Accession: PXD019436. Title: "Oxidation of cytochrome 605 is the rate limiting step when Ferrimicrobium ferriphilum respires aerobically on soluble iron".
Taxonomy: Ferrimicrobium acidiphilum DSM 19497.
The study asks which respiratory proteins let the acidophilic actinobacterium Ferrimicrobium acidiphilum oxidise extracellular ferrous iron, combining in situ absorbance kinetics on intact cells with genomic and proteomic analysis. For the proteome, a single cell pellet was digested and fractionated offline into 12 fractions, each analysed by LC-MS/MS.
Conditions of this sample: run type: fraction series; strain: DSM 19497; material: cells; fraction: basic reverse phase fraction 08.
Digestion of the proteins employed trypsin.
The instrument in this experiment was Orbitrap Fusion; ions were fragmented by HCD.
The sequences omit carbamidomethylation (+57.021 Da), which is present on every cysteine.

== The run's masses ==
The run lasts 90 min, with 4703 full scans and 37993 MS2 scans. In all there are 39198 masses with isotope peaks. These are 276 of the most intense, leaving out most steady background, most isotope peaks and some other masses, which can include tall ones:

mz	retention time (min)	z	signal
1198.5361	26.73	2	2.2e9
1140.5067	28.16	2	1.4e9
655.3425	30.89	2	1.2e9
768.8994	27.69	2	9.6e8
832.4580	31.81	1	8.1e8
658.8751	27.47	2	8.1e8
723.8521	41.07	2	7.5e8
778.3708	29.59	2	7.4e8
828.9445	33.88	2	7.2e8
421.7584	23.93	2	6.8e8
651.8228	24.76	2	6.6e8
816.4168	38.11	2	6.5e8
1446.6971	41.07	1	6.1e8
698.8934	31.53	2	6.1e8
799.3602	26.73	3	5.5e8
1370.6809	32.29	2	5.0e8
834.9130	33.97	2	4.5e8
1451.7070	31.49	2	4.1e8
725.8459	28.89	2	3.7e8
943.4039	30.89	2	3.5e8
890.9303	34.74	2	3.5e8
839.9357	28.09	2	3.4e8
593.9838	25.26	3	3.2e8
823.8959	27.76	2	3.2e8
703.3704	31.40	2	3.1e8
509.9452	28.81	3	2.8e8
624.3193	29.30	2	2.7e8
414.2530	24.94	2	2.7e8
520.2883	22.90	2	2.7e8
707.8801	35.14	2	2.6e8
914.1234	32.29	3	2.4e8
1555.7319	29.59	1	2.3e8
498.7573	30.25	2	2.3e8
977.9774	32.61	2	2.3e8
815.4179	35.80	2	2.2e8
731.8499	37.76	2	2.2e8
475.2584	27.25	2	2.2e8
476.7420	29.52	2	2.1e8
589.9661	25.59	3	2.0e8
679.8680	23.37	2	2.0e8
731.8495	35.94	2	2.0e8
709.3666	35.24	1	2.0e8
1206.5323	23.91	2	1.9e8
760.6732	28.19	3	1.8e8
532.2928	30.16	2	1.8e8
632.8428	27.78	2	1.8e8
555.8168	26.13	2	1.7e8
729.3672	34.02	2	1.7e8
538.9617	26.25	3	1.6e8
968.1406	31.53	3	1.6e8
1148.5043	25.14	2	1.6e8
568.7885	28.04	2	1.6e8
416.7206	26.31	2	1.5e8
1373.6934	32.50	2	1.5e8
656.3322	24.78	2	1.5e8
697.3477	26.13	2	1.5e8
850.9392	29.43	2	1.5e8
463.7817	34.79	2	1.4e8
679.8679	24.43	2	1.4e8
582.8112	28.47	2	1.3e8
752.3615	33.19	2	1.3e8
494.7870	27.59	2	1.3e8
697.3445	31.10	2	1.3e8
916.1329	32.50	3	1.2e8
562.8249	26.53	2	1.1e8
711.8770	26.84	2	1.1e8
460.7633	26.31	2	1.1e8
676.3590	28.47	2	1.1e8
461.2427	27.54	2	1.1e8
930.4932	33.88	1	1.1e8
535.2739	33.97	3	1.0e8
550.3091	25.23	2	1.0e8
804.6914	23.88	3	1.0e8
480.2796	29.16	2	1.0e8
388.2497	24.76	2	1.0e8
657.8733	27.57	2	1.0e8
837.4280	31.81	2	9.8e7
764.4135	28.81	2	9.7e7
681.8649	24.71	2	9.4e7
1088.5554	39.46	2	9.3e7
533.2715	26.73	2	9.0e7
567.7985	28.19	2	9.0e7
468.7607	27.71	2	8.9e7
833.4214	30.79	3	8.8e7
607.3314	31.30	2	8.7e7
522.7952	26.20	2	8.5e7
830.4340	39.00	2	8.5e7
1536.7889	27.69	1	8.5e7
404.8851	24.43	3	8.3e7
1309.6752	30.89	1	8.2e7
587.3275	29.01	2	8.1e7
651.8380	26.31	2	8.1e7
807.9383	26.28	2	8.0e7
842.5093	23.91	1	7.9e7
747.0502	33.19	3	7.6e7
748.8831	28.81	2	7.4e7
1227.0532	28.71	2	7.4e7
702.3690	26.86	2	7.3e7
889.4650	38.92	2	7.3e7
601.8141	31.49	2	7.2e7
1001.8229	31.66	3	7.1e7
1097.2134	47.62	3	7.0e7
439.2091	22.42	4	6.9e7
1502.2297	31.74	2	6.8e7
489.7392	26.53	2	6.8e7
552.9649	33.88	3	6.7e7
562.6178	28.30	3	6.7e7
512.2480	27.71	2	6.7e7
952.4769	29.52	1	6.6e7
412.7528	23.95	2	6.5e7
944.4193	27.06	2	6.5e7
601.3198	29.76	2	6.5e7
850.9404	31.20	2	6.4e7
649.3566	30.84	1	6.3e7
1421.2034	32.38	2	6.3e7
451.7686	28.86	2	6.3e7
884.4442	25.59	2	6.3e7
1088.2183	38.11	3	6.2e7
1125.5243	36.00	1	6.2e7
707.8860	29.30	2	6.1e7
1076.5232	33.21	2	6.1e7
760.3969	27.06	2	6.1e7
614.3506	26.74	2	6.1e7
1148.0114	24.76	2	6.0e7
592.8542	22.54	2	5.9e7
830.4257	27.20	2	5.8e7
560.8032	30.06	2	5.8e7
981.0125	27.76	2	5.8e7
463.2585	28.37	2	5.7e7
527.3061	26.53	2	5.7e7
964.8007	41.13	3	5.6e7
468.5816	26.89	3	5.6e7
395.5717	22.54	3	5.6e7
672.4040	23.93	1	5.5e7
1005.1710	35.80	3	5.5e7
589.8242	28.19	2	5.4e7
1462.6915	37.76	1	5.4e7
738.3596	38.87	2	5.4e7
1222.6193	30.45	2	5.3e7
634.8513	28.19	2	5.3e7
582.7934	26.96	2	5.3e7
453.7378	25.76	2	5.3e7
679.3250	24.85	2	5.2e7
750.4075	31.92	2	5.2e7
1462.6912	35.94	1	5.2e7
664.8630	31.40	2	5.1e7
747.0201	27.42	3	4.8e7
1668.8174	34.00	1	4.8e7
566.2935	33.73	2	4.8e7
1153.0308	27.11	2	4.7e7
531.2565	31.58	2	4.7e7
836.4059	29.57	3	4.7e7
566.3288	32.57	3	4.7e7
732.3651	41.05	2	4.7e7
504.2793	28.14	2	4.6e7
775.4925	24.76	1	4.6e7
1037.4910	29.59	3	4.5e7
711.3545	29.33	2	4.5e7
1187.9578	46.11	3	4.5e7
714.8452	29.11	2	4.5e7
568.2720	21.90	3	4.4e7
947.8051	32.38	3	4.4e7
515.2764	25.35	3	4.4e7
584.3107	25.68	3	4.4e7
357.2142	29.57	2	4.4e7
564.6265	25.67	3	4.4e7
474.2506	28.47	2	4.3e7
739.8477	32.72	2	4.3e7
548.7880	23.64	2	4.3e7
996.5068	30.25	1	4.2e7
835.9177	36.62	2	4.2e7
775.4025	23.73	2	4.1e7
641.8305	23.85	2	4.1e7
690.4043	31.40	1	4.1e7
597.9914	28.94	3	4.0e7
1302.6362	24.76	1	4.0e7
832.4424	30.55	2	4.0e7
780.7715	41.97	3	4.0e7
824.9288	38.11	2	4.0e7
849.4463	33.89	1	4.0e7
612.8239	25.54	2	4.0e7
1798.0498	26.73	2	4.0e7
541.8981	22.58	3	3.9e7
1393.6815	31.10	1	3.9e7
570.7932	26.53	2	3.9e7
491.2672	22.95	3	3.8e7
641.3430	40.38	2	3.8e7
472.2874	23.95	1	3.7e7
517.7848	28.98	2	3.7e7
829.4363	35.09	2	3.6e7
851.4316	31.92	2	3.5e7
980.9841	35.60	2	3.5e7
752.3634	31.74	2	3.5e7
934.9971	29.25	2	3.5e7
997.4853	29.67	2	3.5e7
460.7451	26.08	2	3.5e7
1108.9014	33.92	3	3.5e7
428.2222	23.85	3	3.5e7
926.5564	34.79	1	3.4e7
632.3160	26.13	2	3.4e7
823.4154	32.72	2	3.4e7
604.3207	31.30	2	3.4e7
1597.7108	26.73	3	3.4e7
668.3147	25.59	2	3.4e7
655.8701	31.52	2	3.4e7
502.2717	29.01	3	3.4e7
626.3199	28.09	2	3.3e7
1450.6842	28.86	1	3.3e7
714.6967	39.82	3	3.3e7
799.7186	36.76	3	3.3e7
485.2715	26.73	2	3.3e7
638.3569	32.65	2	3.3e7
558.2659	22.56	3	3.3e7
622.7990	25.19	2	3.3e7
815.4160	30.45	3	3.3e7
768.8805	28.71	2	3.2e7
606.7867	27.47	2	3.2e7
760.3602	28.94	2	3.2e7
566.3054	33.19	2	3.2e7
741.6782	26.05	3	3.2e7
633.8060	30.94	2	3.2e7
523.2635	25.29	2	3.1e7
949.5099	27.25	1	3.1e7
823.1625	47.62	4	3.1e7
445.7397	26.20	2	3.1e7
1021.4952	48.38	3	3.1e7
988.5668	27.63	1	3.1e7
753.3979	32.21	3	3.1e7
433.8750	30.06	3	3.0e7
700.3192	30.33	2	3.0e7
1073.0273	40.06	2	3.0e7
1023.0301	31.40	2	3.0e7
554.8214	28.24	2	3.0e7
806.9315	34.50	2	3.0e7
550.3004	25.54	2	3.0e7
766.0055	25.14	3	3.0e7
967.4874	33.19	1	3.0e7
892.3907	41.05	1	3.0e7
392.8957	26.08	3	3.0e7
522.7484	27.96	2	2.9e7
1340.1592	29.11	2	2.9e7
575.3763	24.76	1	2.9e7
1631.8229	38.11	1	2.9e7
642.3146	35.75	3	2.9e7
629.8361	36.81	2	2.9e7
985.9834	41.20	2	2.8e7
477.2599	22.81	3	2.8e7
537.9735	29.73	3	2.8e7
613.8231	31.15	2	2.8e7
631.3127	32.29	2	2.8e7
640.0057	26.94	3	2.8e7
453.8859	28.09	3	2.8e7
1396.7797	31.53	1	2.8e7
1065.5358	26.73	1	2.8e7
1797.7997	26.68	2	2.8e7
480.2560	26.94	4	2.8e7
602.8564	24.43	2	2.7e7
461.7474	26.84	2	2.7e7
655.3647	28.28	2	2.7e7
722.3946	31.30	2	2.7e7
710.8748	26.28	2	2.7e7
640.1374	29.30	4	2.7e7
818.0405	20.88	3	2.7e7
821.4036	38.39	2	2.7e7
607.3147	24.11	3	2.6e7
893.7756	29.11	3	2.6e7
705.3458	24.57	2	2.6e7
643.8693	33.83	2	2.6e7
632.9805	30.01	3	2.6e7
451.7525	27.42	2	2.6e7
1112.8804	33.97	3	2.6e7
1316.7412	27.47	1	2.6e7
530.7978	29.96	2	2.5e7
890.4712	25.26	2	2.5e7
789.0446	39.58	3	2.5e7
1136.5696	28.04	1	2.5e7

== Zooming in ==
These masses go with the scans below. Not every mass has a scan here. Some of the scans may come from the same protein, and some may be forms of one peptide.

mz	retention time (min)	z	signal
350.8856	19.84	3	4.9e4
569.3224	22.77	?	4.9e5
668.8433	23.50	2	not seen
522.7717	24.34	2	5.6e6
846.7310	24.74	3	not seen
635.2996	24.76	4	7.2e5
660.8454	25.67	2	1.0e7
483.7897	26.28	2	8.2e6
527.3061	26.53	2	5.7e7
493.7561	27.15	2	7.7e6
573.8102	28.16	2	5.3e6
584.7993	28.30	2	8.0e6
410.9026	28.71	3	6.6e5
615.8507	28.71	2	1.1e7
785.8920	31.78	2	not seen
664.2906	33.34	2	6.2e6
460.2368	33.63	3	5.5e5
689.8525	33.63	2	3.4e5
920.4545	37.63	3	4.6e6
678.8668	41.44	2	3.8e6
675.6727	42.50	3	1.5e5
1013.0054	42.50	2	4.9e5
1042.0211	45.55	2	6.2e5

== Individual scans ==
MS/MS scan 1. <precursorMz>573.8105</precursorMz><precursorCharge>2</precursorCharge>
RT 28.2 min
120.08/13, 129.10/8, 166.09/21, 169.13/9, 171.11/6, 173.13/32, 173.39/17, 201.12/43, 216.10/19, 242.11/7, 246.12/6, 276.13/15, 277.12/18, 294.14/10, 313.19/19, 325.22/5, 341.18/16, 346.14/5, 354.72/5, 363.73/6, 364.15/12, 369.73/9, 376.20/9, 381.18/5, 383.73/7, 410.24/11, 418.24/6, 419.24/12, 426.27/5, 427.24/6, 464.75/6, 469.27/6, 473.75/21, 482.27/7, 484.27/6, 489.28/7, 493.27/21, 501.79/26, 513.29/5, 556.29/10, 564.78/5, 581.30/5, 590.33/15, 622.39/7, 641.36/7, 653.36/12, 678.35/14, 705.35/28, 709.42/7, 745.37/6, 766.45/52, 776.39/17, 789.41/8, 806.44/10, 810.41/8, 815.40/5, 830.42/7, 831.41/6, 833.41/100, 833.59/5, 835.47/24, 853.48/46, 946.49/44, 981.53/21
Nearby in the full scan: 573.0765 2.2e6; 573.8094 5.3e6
Suggested sequence: SLLGADTLSNR
Confidence: 99%
Protein: Lipid II isoglutaminyl synthase (glutamine-hydrolyzing) subunit MurT (murC1, A0A0D8FTW2)
Peak identities:
m/z 376.20: y3
m/z 489.28: y4
m/z 590.33: y5
m/z 705.35: y6
m/z 776.39: y7
m/z 833.41: y8
m/z 946.49: y9
m/z 473.75: y9++
m/z 201.12: b2
m/z 815.40: y8-H2O
m/z 464.75: y9-H2O++
m/z 173.13: a2

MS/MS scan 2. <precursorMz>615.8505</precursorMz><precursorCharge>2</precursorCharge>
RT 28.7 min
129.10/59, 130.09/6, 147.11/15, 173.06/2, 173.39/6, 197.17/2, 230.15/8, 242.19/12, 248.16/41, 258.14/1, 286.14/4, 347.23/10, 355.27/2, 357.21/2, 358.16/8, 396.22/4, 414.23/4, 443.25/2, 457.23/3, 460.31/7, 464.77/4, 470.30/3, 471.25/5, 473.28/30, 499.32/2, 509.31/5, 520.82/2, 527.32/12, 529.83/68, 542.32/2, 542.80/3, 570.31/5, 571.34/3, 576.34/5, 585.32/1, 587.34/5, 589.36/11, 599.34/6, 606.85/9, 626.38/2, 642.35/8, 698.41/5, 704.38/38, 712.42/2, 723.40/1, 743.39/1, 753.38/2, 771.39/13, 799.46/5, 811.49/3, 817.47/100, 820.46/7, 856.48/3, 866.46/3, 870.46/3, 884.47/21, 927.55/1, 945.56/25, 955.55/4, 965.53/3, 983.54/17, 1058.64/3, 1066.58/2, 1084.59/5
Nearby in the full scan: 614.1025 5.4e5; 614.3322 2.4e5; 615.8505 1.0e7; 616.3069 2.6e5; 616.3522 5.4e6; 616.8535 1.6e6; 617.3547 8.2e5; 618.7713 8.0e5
Suggested sequence: GDLKLDELVTK
Confidence: 99%
Protein: Putative alcohol dehydrogenase D (adhD, A0A0D8FUA1)
Peak identities:
m/z 147.11: y1
m/z 248.16: y2
m/z 347.23: y3
m/z 460.31: y4
m/z 589.36: y5
m/z 704.38: y6
m/z 817.47: y7
m/z 945.56: y8
m/z 473.28: y8++
m/z 1058.64: y9
m/z 529.83: y9++
m/z 587.34: y10++
m/z 173.06: b2
m/z 286.14: b3
m/z 414.23: b4
m/z 527.32: b5
m/z 642.35: b6
m/z 771.39: b7
m/z 884.47: b8
m/z 983.54: b9
m/z 1084.59: b10
m/z 542.80: b10++
m/z 129.10: y1-H2O
m/z 130.09: y1-NH3
m/z 230.15: y2-H2O
m/z 571.34: y5-H2O
m/z 799.46: y7-H2O
m/z 927.55: y8-H2O
m/z 464.77: y8-NH3++
m/z 520.82: y9-H2O++
m/z 396.22: b4-H2O
m/z 509.31: b5-H2O
m/z 753.38: b7-H2O
m/z 866.46: b8-H2O
m/z 965.53: b9-H2O
m/z 1066.58: b10-H2O
m/z 258.14: a3
m/z 499.32: a5
m/z 743.39: a7
m/z 856.48: a8
m/z 955.55: a9
m/z 606.85: precursor-H2O++
m/z 242.19: int. LK
m/z 355.27: int. LKL
m/z 357.21: int. DLK
m/z 358.16: int. LDE
m/z 443.25: int. ELVT
m/z 457.23: int. DELV
m/z 470.30: int. DLKL
m/z 471.25: int. LDEL

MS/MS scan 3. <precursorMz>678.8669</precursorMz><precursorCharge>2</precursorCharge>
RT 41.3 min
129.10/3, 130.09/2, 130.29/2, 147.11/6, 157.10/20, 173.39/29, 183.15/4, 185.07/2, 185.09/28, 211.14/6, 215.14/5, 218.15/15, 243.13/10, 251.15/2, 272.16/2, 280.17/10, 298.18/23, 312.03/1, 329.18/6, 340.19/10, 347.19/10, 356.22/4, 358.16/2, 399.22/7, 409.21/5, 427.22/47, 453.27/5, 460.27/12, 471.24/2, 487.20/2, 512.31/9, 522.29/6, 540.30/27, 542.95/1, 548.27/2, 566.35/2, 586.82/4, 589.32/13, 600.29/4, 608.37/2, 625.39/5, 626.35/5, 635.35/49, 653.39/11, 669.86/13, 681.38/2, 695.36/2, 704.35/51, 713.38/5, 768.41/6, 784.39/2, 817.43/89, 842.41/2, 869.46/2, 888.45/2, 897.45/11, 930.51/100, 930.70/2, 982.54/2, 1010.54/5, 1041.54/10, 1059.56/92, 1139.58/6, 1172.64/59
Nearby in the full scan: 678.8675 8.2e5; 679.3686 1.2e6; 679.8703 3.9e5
Suggested sequence: SPLELLDEIEAK
Confidence: 99%
Protein: Peptide chain release factor 3 (prfC, A0A0D8FVX0)
Peak identities:
m/z 147.11: y1
m/z 218.15: y2
m/z 347.19: y3
m/z 460.27: y4
m/z 589.32: y5
m/z 704.35: y6
m/z 817.43: y7
m/z 930.51: y8
m/z 1059.56: y9
m/z 1172.64: y10
m/z 586.82: y10++
m/z 635.35: y11++
m/z 185.09: b2
m/z 298.18: b3
m/z 427.22: b4
m/z 540.30: b5
m/z 653.39: b6
m/z 768.41: b7
m/z 897.45: b8
m/z 1010.54: b9
m/z 1139.58: b10
m/z 129.10: y1-H2O
m/z 130.09: y1-NH3
m/z 329.18: y3-H2O
m/z 1041.54: y9-H2O
m/z 626.35: y11-H2O++
m/z 280.17: b3-H2O
m/z 409.21: b4-H2O
m/z 522.29: b5-H2O
m/z 157.10: a2
m/z 399.22: a4
m/z 512.31: a5
m/z 625.39: a6
m/z 869.46: a8
m/z 982.54: a9
m/z 669.86: precursor-H2O++
m/z 183.15: int. PL-CO
m/z 211.14: int. PL
m/z 215.14: int. LE-CO
m/z 243.13: int. LE
m/z 340.19: int. PLE
m/z 356.22: int. LEL
m/z 453.27: int. PLEL
m/z 471.24: int. ELLD
m/z 487.20: int. DEIE
m/z 566.35: int. PLELL
m/z 681.38: int. PLELLD

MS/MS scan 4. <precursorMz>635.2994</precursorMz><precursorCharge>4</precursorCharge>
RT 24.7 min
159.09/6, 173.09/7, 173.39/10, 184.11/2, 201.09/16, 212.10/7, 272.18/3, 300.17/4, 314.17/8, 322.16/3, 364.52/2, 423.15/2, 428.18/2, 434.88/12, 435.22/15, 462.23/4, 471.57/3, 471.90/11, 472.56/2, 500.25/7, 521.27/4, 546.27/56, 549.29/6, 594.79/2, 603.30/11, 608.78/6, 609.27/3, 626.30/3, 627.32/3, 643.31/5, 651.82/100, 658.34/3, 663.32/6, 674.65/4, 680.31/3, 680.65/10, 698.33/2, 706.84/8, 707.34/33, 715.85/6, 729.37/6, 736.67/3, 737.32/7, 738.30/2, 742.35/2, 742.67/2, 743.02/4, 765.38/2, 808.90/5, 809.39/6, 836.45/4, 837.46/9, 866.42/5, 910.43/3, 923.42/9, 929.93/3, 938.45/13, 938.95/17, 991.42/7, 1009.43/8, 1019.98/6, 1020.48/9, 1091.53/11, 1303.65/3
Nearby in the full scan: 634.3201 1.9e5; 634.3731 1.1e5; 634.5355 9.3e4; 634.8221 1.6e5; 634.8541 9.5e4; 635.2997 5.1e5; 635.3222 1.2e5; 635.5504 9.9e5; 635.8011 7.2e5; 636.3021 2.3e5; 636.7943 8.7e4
Suggested sequence: AEIWYGSDSVQPNPAGHAHSGTTR
Confidence: 99%
Protein: Uncharacterized protein (FEAC_22520, A0A0D8FUM6)
Peak identities:
m/z 521.27: y5
m/z 658.34: y6
m/z 729.37: y7
m/z 866.42: y8
m/z 462.23: y9++
m/z 1091.53: y11
m/z 546.27: y11++
m/z 364.52: y11+++
m/z 603.30: y12++
m/z 651.82: y13++
m/z 434.88: y13+++
m/z 715.85: y14++
m/z 765.38: y15++
m/z 808.90: y16++
m/z 938.45: y19++
m/z 1019.98: y20++
m/z 680.31: y20+++
m/z 742.35: y21+++
m/z 201.09: b2
m/z 314.17: b3
m/z 500.25: b4
m/z 663.32: b5
m/z 1009.43: b9
m/z 643.31: y13-NH3++
m/z 706.84: y14-H2O++
m/z 707.34: y14-NH3++
m/z 929.93: y19-NH3++
m/z 991.42: b9-H2O
m/z 173.09: a2
m/z 184.11: int. PN-CO
m/z 212.10: int. PN
m/z 272.18: int. IW-CO
m/z 300.17: int. IW
m/z 423.15: int. YGSD
m/z 159.09: immonium W
m/z 435.22: y13+++ 13C
m/z 938.95: y19++ 13C
m/z 1020.48: y20++ 13C

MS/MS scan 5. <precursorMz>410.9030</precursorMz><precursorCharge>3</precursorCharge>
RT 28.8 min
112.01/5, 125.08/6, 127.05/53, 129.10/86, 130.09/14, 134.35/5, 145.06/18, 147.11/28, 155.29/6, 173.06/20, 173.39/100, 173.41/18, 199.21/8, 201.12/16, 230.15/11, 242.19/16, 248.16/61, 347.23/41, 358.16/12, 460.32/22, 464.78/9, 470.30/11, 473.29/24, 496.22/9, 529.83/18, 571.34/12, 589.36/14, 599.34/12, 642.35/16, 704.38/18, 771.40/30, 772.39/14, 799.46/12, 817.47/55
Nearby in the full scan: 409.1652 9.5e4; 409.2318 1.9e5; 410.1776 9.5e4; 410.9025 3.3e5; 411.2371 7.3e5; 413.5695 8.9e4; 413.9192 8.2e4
The same neutral mass as scan 2, in a different charge state and at about the same time. Shared peaks include that scan's y2, y3, y4, y5, y6, y7, y8++ and y9++.
Suggested sequence: GDLKLDELVTK
Confidence: 99%
Protein: Putative alcohol dehydrogenase D (adhD, A0A0D8FUA1)
Peak identities:
m/z 147.11: y1
m/z 248.16: y2
m/z 347.23: y3
m/z 460.32: y4
m/z 589.36: y5
m/z 704.38: y6
m/z 817.47: y7
m/z 473.29: y8++
m/z 529.83: y9++
m/z 173.06: b2
m/z 642.35: b6
m/z 771.40: b7
m/z 129.10: y1-H2O
m/z 130.09: y1-NH3
m/z 230.15: y2-H2O
m/z 571.34: y5-H2O
m/z 799.46: y7-H2O
m/z 145.06: a2
m/z 201.12: int. VT
m/z 242.19: int. LK
m/z 358.16: int. LDE
m/z 470.30: int. DLKL

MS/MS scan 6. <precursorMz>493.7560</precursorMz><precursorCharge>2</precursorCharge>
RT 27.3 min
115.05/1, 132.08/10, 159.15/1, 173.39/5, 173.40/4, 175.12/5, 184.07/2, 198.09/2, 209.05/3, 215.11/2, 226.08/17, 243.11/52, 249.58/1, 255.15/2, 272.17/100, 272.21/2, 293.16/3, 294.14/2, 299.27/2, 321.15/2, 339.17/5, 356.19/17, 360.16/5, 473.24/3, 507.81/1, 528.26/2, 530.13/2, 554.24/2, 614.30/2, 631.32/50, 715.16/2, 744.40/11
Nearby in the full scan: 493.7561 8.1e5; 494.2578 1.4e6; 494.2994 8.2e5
Suggested sequence: NQIPFDPR
Confidence: 99%
Protein: Serine hydroxymethyltransferase (glyA, A0A0D8FYN4)
Peak identities:
m/z 175.12: y1
m/z 272.17: y2
m/z 631.32: y5
m/z 744.40: y6
m/z 243.11: b2
m/z 356.19: b3
m/z 255.15: y2-NH3
m/z 226.08: b2-NH3
m/z 339.17: b3-NH3
m/z 215.11: a2
m/z 360.16: int. PFD
m/z 473.24: int. IPFD

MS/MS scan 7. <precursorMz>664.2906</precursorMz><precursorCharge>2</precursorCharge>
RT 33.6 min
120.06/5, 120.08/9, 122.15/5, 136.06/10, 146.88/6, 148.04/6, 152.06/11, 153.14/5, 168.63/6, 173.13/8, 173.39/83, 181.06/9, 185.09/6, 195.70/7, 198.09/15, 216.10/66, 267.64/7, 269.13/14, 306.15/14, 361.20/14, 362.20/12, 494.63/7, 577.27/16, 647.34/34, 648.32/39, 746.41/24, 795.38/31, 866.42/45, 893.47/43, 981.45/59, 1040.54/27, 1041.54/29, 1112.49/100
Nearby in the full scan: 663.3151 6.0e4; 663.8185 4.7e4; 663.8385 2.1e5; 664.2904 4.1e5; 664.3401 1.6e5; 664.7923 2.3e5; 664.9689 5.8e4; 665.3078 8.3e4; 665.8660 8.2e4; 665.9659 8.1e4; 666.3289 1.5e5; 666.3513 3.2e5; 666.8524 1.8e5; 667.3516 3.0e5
Suggested sequence: SQMDAFASEWR
Confidence: 99%
Protein: DUF948 domain-containing protein (FEAC_02930, A0A0D8FXP8)
Peak identities:
m/z 361.20: y2
m/z 577.27: y4
m/z 795.38: y6
m/z 866.42: y7
m/z 981.45: y8
m/z 1112.49: y9
m/z 216.10: b2
m/z 198.09: b2-H2O
m/z 306.15: int. FAS
m/z 120.08: immonium F

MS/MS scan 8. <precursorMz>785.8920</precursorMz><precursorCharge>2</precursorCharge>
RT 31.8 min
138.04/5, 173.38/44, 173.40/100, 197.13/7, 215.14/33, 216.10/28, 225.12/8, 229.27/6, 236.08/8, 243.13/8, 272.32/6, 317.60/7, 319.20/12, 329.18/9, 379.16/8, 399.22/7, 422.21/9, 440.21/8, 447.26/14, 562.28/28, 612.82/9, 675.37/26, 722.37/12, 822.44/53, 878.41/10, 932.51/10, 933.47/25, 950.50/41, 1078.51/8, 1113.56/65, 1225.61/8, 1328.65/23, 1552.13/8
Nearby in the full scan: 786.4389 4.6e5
Suggested sequence: ELSQYQFLDQTAK
Confidence: 99%
Protein: VWFA domain-containing protein (FEAC_18880, A0A0D8FTX2)
Peak identities:
m/z 319.20: y3
m/z 447.26: y4
m/z 562.28: y5
m/z 675.37: y6
m/z 822.44: y7
m/z 950.50: y8
m/z 1113.56: y9
m/z 1328.65: y11
m/z 243.13: b2
m/z 329.18: y6-H2O++
m/z 933.47: y8-NH3
m/z 225.12: b2-H2O
m/z 440.21: b4-H2O
m/z 878.41: b7-H2O
m/z 215.14: a2
m/z 216.10: int. SQ
m/z 379.16: int. SQY

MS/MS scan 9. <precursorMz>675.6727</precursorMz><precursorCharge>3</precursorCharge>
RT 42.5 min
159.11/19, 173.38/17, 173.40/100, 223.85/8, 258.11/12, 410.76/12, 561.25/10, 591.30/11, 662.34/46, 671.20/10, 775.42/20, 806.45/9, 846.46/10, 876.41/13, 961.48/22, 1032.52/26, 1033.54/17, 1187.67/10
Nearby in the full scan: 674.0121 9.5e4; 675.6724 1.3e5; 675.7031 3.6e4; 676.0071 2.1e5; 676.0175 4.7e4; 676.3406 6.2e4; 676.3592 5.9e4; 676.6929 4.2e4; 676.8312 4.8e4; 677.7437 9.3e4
Suggested sequence: SVGSSESLFVADAIAQ[Deamidated]EVSK
Confidence: 85%
Protein: Thymidylate synthase ThyX (thyX, A0A0D8FYU4)
Peak identities:
m/z 591.30: y5
m/z 662.34: y6
m/z 775.42: y7
m/z 846.46: y8
m/z 961.48: y9
m/z 1032.52: y10
m/z 876.41: b9-H2O
m/z 159.11: a2

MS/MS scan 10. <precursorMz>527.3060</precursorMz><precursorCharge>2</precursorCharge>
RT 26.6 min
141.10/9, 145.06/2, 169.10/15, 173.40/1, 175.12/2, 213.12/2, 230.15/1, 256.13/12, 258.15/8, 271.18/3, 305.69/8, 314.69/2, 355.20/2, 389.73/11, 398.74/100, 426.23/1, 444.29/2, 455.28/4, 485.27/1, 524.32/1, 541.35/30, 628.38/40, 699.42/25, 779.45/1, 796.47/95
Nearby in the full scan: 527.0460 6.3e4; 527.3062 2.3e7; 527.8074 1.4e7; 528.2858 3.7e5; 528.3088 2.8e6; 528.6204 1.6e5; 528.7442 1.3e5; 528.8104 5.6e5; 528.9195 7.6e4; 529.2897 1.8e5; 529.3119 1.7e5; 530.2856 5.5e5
Suggested sequence: SGLPASPGLVR
Confidence: 99%
Protein: DoxX (FEAC_11820, A0A0D8FVA8)
Peak identities:
m/z 175.12: y1
m/z 444.29: y4
m/z 541.35: y5
m/z 271.18: y5++
m/z 628.38: y6
m/z 314.69: y6++
m/z 699.42: y7
m/z 796.47: y8
m/z 398.74: y8++
m/z 455.28: y9++
m/z 145.06: b2
m/z 258.15: b3
m/z 355.20: b4
m/z 426.23: b5
m/z 524.32: y5-NH3
m/z 305.69: y6-H2O++
m/z 779.45: y8-NH3
m/z 389.73: y8-H2O++
m/z 230.15: a3
m/z 141.10: int. PA-CO
m/z 169.10: int. PA
m/z 256.13: int. PAS

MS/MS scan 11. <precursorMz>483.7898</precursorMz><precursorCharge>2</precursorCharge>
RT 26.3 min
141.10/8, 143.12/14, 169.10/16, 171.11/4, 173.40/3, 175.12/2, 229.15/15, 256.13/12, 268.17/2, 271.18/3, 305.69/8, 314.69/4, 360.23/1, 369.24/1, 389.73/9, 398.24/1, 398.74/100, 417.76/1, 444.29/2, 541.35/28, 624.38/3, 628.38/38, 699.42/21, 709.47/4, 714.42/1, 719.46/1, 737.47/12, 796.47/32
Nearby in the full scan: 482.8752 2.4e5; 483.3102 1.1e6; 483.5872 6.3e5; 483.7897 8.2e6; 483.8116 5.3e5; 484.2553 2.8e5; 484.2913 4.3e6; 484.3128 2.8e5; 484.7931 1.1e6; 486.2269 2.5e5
Against scan 10, this peptide measures about 87.03 Da lighter. The peaks in common include scan 10's y4, y5, y5++, y6, y6++, y7, y8 and y8++. Moved by the same mass: that scan's b3 to 171.11 (b2 here), b4 to 268.17 (b3 here).
Suggested sequence: GLPASPGLVR
Confidence: 99%
Protein: DoxX (FEAC_11820, A0A0D8FVA8)
Peak identities:
m/z 175.12: y1
m/z 444.29: y4
m/z 541.35: y5
m/z 271.18: y5++
m/z 628.38: y6
m/z 314.69: y6++
m/z 699.42: y7
m/z 796.47: y8
m/z 398.74: y8++
m/z 171.11: b2
m/z 268.17: b3
m/z 305.69: y6-H2O++
m/z 389.73: y8-H2O++
m/z 143.12: a2
m/z 141.10: int. PA-CO
m/z 169.10: int. PA
m/z 256.13: int. PAS

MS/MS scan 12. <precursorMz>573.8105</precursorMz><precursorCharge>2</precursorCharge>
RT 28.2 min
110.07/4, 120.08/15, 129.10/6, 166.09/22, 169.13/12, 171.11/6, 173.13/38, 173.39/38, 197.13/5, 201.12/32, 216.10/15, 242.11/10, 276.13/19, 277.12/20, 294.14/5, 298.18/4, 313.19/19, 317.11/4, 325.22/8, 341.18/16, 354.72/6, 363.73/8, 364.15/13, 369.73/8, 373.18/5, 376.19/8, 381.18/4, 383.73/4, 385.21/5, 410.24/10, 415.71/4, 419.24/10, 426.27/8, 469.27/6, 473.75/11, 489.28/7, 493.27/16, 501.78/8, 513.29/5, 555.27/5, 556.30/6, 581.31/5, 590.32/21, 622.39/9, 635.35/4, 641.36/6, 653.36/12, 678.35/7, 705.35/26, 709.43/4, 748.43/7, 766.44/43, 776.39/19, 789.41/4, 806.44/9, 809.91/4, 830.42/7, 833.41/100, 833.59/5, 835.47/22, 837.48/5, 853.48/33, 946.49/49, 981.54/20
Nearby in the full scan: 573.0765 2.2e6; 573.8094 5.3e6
Same precursor as scan 1 and at about the same time. Shared peaks include scan 1's y3, y4, y5, y6, y7, y8, y9 and y9++.
Suggested sequence: SLLGADTLSNR
Confidence: 99%
Protein: Lipid II isoglutaminyl synthase (glutamine-hydrolyzing) subunit MurT (murC1, A0A0D8FTW2)
Peak identities:
m/z 376.19: y3
m/z 489.28: y4
m/z 590.32: y5
m/z 705.35: y6
m/z 776.39: y7
m/z 833.41: y8
m/z 946.49: y9
m/z 473.75: y9++
m/z 201.12: b2
m/z 173.13: a2

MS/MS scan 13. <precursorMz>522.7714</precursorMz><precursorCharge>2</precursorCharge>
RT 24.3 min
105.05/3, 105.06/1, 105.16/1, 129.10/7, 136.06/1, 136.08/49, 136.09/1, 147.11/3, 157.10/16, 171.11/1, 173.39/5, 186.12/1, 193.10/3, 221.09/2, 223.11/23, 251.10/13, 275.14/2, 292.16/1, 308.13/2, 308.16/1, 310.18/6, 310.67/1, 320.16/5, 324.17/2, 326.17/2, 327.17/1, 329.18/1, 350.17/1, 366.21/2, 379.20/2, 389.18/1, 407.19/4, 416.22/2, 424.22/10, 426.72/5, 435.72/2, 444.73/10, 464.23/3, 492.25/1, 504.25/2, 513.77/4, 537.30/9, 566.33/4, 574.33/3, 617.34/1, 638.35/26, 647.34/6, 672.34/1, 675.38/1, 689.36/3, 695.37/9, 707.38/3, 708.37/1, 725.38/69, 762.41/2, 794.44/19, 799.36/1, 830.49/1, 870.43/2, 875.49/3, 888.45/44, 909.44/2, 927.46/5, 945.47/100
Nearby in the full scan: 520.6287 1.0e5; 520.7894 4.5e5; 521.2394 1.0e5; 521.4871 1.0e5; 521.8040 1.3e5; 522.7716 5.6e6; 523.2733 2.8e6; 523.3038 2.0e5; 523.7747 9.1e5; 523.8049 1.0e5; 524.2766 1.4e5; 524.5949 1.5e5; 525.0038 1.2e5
Suggested sequence: VGYSTLNYK
Confidence: 99%
Protein: Acrylyl-CoA reductase AcuI (acuI, A0A0D8FSF4)
Peak identities:
m/z 147.11: y1
m/z 310.18: y2
m/z 424.22: y3
m/z 537.30: y4
m/z 638.35: y5
m/z 725.38: y6
m/z 888.45: y7
m/z 444.73: y7++
m/z 945.47: y8
m/z 157.10: b2
m/z 320.16: b3
m/z 407.19: b4
m/z 310.67: y5-H2O++
m/z 707.38: y6-H2O
m/z 870.43: y7-H2O
m/z 435.72: y7-H2O++
m/z 927.46: y8-H2O
m/z 464.23: y8-H2O++
m/z 389.18: b4-H2O
m/z 129.10: a2
m/z 292.16: a3
m/z 379.20: a4
m/z 513.77: precursor-H2O++
m/z 193.10: int. GY-CO
m/z 221.09: int. GY
m/z 223.11: int. YS-CO
m/z 251.10: int. YS
m/z 308.13: int. GYS
m/z 329.18: int. TLN
m/z 416.22: int. STLN
m/z 492.25: int. TLNY
m/z 136.08: immonium Y

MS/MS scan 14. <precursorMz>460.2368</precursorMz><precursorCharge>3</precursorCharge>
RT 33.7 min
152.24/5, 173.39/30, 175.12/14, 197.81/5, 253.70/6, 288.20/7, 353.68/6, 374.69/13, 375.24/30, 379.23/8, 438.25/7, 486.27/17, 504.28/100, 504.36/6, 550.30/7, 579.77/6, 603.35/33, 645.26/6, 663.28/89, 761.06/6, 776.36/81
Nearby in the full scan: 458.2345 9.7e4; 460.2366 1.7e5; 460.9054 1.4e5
Suggested sequence: ERFDDLVESLR
Confidence: 99%
Protein: VWFA domain-containing protein (FEAC_18880, A0A0D8FTX2)
Peak identities:
m/z 175.12: y1
m/z 288.20: y2
m/z 375.24: y3
m/z 504.28: y4
m/z 603.35: y5
m/z 663.28: b5
m/z 776.36: b6
m/z 486.27: y4-H2O
m/z 645.26: b5-H2O

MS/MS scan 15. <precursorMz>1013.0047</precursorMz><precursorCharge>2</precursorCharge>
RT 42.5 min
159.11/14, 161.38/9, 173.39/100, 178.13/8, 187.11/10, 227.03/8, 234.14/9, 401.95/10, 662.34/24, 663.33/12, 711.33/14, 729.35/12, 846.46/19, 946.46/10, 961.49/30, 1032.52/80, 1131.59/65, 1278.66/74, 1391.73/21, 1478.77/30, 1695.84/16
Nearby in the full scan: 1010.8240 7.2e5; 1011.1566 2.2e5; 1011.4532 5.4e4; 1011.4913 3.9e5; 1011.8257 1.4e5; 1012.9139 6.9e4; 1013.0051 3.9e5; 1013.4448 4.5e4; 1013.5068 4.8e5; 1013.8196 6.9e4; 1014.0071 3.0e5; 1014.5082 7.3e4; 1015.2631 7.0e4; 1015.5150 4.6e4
Same neutral mass as scan 9, in a different charge state and at about the same time. The peaks in common include scan 9's y6, y8, y9 and y10.
Suggested sequence: SVGSSESLFVADAIAQ[Deamidated]EVSK
Confidence: 95%
Protein: Thymidylate synthase ThyX (thyX, A0A0D8FYU4)
Peak identities:
m/z 234.14: y2
m/z 662.34: y6
m/z 846.46: y8
m/z 961.49: y9
m/z 1032.52: y10
m/z 1131.59: y11
m/z 1278.66: y12
m/z 1478.77: y14
m/z 187.11: b2
m/z 729.35: b8-H2O
m/z 159.11: a2

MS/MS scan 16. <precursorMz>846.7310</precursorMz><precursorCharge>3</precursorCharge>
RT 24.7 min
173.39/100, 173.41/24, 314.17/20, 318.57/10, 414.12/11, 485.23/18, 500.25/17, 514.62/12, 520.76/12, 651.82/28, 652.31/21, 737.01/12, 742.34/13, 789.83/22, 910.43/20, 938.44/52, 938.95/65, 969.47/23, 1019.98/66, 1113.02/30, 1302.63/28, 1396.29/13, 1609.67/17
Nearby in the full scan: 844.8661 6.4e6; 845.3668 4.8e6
Same neutral mass as scan 4, at another charge and at about the same time. Recurring here: scan 4's b3, b4, y13++, y19++, y20++ and y21+++.
Suggested sequence: AEIWYGSDSVQPNPAGHAHSGTTR
Confidence: 60%
Protein: Uncharacterized protein (FEAC_22520, A0A0D8FUM6), if the peptide is right
Peak identities:
m/z 1302.63: y13
m/z 651.82: y13++
m/z 938.44: y19++
m/z 1019.98: y20++
m/z 1113.02: y21++
m/z 742.34: y21+++
m/z 314.17: b3
m/z 500.25: b4
m/z 938.95: y19++ 13C

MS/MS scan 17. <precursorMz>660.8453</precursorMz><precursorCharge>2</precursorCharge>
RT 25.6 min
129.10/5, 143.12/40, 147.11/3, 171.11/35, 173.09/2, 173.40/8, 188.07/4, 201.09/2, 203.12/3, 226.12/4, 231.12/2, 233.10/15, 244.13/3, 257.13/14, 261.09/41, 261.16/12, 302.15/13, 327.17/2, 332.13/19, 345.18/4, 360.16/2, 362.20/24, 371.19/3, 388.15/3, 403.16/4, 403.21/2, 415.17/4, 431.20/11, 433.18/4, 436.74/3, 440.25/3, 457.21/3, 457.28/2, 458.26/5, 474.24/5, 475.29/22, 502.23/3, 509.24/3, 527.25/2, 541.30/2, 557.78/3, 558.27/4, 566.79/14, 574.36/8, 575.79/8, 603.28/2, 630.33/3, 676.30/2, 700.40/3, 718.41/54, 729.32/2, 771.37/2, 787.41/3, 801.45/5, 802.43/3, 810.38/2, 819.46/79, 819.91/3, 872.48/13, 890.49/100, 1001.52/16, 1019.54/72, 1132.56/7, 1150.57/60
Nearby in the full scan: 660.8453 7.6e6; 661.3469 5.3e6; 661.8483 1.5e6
Suggested sequence: AVMEATGSVLTNK
Confidence: 99%
Protein: Serine hydroxymethyltransferase (glyA, A0A0D8FYN4)
Peak identities:
m/z 147.11: y1
m/z 261.16: y2
m/z 362.20: y3
m/z 475.29: y4
m/z 574.36: y5
m/z 718.41: y7
m/z 819.46: y8
m/z 890.49: y9
m/z 1019.54: y10
m/z 1150.57: y11
m/z 575.79: y11++
m/z 171.11: b2
m/z 302.15: b3
m/z 431.20: b4
m/z 502.23: b5
m/z 603.28: b6
m/z 129.10: y1-H2O
m/z 244.13: y2-NH3
m/z 345.18: y3-NH3
m/z 457.28: y4-H2O
m/z 458.26: y4-NH3
m/z 700.40: y7-H2O
m/z 801.45: y8-H2O
m/z 802.43: y8-NH3
m/z 872.48: y9-H2O
m/z 436.74: y9-H2O++
m/z 1001.52: y10-H2O
m/z 1132.56: y11-H2O
m/z 566.79: y11-H2O++
m/z 729.32: b8-H2O
m/z 143.12: a2
m/z 474.24: a5
m/z 173.09: int. AT
m/z 201.09: int. EA
m/z 203.12: int. VM-CO
m/z 231.12: int. VM
m/z 233.10: int. ME-CO
m/z 261.09: int. ME
m/z 332.13: int. MEA
m/z 360.16: int. VME
m/z 433.18: int. MEAT

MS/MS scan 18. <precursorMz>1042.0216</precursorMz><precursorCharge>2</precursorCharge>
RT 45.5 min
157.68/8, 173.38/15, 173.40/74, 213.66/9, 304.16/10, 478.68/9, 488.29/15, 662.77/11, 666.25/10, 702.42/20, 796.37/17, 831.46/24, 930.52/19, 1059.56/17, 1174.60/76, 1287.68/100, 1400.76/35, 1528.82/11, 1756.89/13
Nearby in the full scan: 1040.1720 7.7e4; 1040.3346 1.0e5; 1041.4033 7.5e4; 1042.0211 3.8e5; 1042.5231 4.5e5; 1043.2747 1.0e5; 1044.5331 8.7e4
Suggested sequence: YYGGNQIIDQ[Deamidated]VETLAIER
Confidence: 99%
Protein: Serine hydroxymethyltransferase (glyA, A0A0D8FYN4)
Peak identities:
m/z 304.16: y2
m/z 488.29: y4
m/z 702.42: y6
m/z 831.46: y7
m/z 930.52: y8
m/z 1059.56: y9
m/z 1174.60: y10
m/z 1287.68: y11
m/z 1400.76: y12
m/z 1528.82: y13
m/z 1756.89: y16
m/z 796.37: b7
m/z 666.25: b6-NH3

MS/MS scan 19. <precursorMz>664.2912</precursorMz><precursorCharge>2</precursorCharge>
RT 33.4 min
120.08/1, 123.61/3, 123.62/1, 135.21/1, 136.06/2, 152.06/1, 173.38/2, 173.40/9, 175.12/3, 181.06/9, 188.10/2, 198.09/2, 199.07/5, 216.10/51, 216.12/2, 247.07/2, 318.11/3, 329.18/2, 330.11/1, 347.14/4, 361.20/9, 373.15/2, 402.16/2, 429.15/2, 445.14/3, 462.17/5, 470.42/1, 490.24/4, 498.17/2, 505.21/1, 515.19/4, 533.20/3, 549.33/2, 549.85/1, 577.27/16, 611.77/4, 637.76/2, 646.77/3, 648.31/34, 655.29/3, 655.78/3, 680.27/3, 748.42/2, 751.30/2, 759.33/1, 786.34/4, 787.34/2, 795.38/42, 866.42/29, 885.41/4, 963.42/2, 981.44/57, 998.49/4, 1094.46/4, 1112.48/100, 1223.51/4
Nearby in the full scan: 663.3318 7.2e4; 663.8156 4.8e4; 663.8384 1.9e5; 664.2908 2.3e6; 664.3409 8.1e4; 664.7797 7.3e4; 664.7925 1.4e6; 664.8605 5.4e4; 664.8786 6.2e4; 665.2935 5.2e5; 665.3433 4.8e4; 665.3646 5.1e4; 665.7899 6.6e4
Same precursor as scan 7 and at about the same time. The peaks in common include scan 7's b2, y2, y4, y6, y7, y8 and y9.
Suggested sequence: SQMDAFASEWR
Confidence: 99%
Protein: DUF948 domain-containing protein (FEAC_02930, A0A0D8FXP8)
Peak identities:
m/z 175.12: y1
m/z 361.20: y2
m/z 490.24: y3
m/z 577.27: y4
m/z 648.31: y5
m/z 795.38: y6
m/z 866.42: y7
m/z 981.44: y8
m/z 1112.48: y9
m/z 216.10: b2
m/z 347.14: b3
m/z 462.17: b4
m/z 533.20: b5
m/z 680.27: b6
m/z 1223.51: y10-NH3
m/z 611.77: y10-H2O++
m/z 198.09: b2-H2O
m/z 199.07: b2-NH3
m/z 330.11: b3-NH3
m/z 445.14: b4-NH3
m/z 515.19: b5-H2O
m/z 188.10: a2
m/z 655.29: precursor-H2O++
m/z 655.78: precursor-NH3++
m/z 247.07: int. MD
m/z 318.11: int. MDA
m/z 120.08: immonium F

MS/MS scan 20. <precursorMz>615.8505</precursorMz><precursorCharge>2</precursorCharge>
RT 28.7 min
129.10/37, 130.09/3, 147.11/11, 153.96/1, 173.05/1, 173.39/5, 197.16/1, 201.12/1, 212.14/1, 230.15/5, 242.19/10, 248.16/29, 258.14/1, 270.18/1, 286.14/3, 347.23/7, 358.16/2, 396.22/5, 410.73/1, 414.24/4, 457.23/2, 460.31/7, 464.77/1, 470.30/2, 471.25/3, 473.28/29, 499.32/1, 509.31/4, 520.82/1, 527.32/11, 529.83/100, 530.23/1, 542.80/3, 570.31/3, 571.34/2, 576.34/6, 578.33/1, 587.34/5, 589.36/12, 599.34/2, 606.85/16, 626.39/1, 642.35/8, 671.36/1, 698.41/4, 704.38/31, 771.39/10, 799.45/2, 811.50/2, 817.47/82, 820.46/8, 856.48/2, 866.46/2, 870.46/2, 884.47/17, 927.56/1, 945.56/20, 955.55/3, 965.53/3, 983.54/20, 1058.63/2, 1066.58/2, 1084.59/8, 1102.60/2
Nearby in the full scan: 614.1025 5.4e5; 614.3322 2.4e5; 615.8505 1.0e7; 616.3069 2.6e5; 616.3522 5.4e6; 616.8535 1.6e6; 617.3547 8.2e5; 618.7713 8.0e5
The same precursor as scan 2 and at about the same time. Recurring here: scan 2's y4, y5, y6, y7, y8, y8++, y9++ and y10++.
Suggested sequence: GDLKLDELVTK
Confidence: 99%
Protein: Putative alcohol dehydrogenase D (adhD, A0A0D8FUA1)
Peak identities:
m/z 147.11: y1
m/z 248.16: y2
m/z 347.23: y3
m/z 460.31: y4
m/z 589.36: y5
m/z 704.38: y6
m/z 817.47: y7
m/z 945.56: y8
m/z 473.28: y8++
m/z 529.83: y9++
m/z 587.34: y10++
m/z 173.05: b2
m/z 286.14: b3
m/z 414.24: b4
m/z 527.32: b5
m/z 642.35: b6
m/z 771.39: b7
m/z 884.47: b8
m/z 983.54: b9
m/z 1084.59: b10
m/z 542.80: b10++
m/z 129.10: y1-H2O
m/z 130.09: y1-NH3
m/z 230.15: y2-H2O
m/z 571.34: y5-H2O
m/z 799.45: y7-H2O
m/z 927.56: y8-H2O
m/z 464.77: y8-NH3++
m/z 520.82: y9-H2O++
m/z 578.33: y10-H2O++
m/z 396.22: b4-H2O
m/z 509.31: b5-H2O
m/z 866.46: b8-H2O
m/z 965.53: b9-H2O
m/z 1066.58: b10-H2O
m/z 258.14: a3
m/z 499.32: a5
m/z 856.48: a8
m/z 955.55: a9
m/z 606.85: precursor-H2O++
m/z 201.12: int. VT
m/z 242.19: int. LK
m/z 358.16: int. LDE
m/z 457.23: int. DELV
m/z 470.30: int. DLKL
m/z 471.25: int. LDEL

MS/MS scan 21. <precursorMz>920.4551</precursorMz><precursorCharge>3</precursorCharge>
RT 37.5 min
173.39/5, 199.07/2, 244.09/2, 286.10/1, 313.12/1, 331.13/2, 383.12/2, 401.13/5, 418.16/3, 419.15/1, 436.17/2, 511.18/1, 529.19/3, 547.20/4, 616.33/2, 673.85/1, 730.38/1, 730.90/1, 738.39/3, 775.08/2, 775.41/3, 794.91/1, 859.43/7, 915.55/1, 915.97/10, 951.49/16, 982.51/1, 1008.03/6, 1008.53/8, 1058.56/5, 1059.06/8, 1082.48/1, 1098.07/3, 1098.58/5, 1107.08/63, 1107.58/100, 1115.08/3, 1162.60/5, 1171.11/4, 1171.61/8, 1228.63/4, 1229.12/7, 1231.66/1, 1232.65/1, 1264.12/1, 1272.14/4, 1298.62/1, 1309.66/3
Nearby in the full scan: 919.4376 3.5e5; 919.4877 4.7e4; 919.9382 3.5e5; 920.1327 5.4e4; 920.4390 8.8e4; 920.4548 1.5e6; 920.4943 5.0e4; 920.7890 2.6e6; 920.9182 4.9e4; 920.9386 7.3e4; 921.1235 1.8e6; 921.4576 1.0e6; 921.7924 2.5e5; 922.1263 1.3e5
Suggested sequence: ESSDQPTLAIEELDNSDFVQRPLR
Confidence: 99%
Protein: Acrylyl-CoA reductase AcuI (acuI, A0A0D8FSF4)
Peak identities:
m/z 915.55: y7
m/z 1231.66: y10
m/z 616.33: y10++
m/z 673.85: y11++
m/z 730.38: y12++
m/z 794.91: y13++
m/z 859.43: y14++
m/z 915.97: y15++
m/z 951.49: y16++
m/z 1008.03: y17++
m/z 1058.56: y18++
m/z 1107.08: y19++
m/z 1171.11: y20++
m/z 1228.63: y21++
m/z 1272.14: y22++
m/z 547.20: b5
m/z 1098.07: y19-H2O++
m/z 1098.58: y19-NH3++
m/z 1162.60: y20-NH3++
m/z 199.07: b2-H2O
m/z 286.10: b3-H2O
m/z 401.13: b4-H2O
m/z 529.19: b5-H2O
m/z 244.09: int. DQ
m/z 313.12: int. SDQ-H2O
m/z 331.13: int. SDQ
m/z 418.16: int. SSDQ
m/z 1008.53: y17++ 13C
m/z 1059.06: y18++ 13C
m/z 1107.58: y19++ 13C
m/z 1171.61: y20++ 13C
m/z 1229.12: y21++ 13C
m/z 1232.65: y10 13C

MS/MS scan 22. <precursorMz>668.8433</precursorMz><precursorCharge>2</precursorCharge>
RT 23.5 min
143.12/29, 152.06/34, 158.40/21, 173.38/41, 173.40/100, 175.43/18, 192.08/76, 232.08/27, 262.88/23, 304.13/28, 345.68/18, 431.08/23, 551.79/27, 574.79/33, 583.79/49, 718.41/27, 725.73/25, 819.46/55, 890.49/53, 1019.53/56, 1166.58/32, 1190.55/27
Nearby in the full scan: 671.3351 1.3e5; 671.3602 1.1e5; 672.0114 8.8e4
Compared with scan 17, the neutral mass is about 16.00 Da heavier. Shared peaks include scan 17's y7, y8, y9 and y10. Moved by the same mass, divided by the ion's charge: that scan's y11 to 1166.58, y11++ to 583.79.
Suggested sequence: AVM[Oxidation]EATGSVLTNK
Confidence: 99%
Protein: Serine hydroxymethyltransferase (glyA, A0A0D8FYN4)
Peak identities:
m/z 718.41: y7
m/z 819.46: y8
m/z 890.49: y9
m/z 1019.53: y10
m/z 1166.58: y11
m/z 583.79: y11++
m/z 1190.55: b12
m/z 551.79: y11-CH4SO++
m/z 574.79: y11-H2O++
m/z 143.12: a2

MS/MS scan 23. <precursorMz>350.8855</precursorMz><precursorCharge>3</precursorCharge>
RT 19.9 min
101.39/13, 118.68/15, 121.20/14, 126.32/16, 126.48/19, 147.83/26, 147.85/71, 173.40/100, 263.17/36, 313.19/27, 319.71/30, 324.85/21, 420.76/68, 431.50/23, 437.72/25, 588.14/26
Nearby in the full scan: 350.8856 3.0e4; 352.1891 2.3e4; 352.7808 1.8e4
Suggested sequence: LPTTIPPRR
Confidence: 90%
Protein: Acrylyl-CoA reductase AcuI (acuI, A0A0D8FSF4)
Peak identities:
m/z 263.17: y4++
m/z 319.71: y5++
m/z 420.76: y7++
m/z 313.19: y8+++

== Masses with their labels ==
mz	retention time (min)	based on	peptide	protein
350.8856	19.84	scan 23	LPTTIPPRR	acuI
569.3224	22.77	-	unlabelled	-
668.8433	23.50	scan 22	AVM[Oxidation]EATGSVLTNK	glyA
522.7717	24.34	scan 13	VGYSTLNYK	acuI
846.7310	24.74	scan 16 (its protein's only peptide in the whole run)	AEIWYGSDSVQPNPAGHAHSGTTR (uncertain)	Uncharacterized protein (A0A0D8FUM6), if the peptide is right (rests on one peptide)
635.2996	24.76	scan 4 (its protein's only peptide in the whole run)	AEIWYGSDSVQPNPAGHAHSGTTR	Uncharacterized protein (A0A0D8FUM6) (rests on one peptide)
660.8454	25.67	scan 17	AVMEATGSVLTNK	glyA
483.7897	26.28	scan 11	GLPASPGLVR	DoxX (A0A0D8FVA8)
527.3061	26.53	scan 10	SGLPASPGLVR	DoxX (A0A0D8FVA8)
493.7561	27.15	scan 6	NQIPFDPR	glyA
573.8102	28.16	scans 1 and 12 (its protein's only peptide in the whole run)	SLLGADTLSNR	murC1 (rests on one peptide)
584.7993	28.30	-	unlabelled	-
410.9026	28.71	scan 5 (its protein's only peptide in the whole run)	GDLKLDELVTK	adhD (rests on one peptide)
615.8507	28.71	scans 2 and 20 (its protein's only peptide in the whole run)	GDLKLDELVTK	adhD (rests on one peptide)
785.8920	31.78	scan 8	ELSQYQFLDQTAK	VWFA domain-containing protein (A0A0D8FTX2)
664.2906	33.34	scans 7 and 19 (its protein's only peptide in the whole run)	SQMDAFASEWR	DUF948 domain-containing protein (A0A0D8FXP8) (rests on one peptide)
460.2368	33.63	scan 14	ERFDDLVESLR	VWFA domain-containing protein (A0A0D8FTX2)
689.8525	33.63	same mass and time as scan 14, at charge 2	ERFDDLVESLR	VWFA domain-containing protein (A0A0D8FTX2)
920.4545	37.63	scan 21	ESSDQPTLAIEELDNSDFVQRPLR	acuI
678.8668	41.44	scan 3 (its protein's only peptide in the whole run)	SPLELLDEIEAK	prfC (rests on one peptide)
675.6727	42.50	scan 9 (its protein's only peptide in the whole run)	SVGSSESLFVADAIAQ[Deamidated]EVSK	thyX (rests on one peptide)
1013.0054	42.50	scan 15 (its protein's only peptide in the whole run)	SVGSSESLFVADAIAQ[Deamidated]EVSK	thyX (rests on one peptide)
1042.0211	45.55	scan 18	YYGGNQIIDQ[Deamidated]VETLAIER	glyA

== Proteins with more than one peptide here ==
- Scans 6, 17, 18 and 22: 3 peptides of Serine hydroxymethyltransferase (glyA, A0A0D8FYN4). These scans cover residues 41-53, 63-80 and 355-362 of its 426 residues.
- Scans 8 and 14: 2 peptides of VWFA domain-containing protein (FEAC_18880, A0A0D8FTX2). These scans cover residues 129-152 of its 646 residues.
- Scans 10 and 11: 2 peptides of DoxX (FEAC_11820, A0A0D8FVA8). These scans cover residues 27-37 of its 109 residues.
- Scans 13, 21 and 23: 3 peptides of Acrylyl-CoA reductase AcuI (acuI, A0A0D8FSF4). These scans cover residues 11-34, 37-45 and 115-123 of its 333 residues.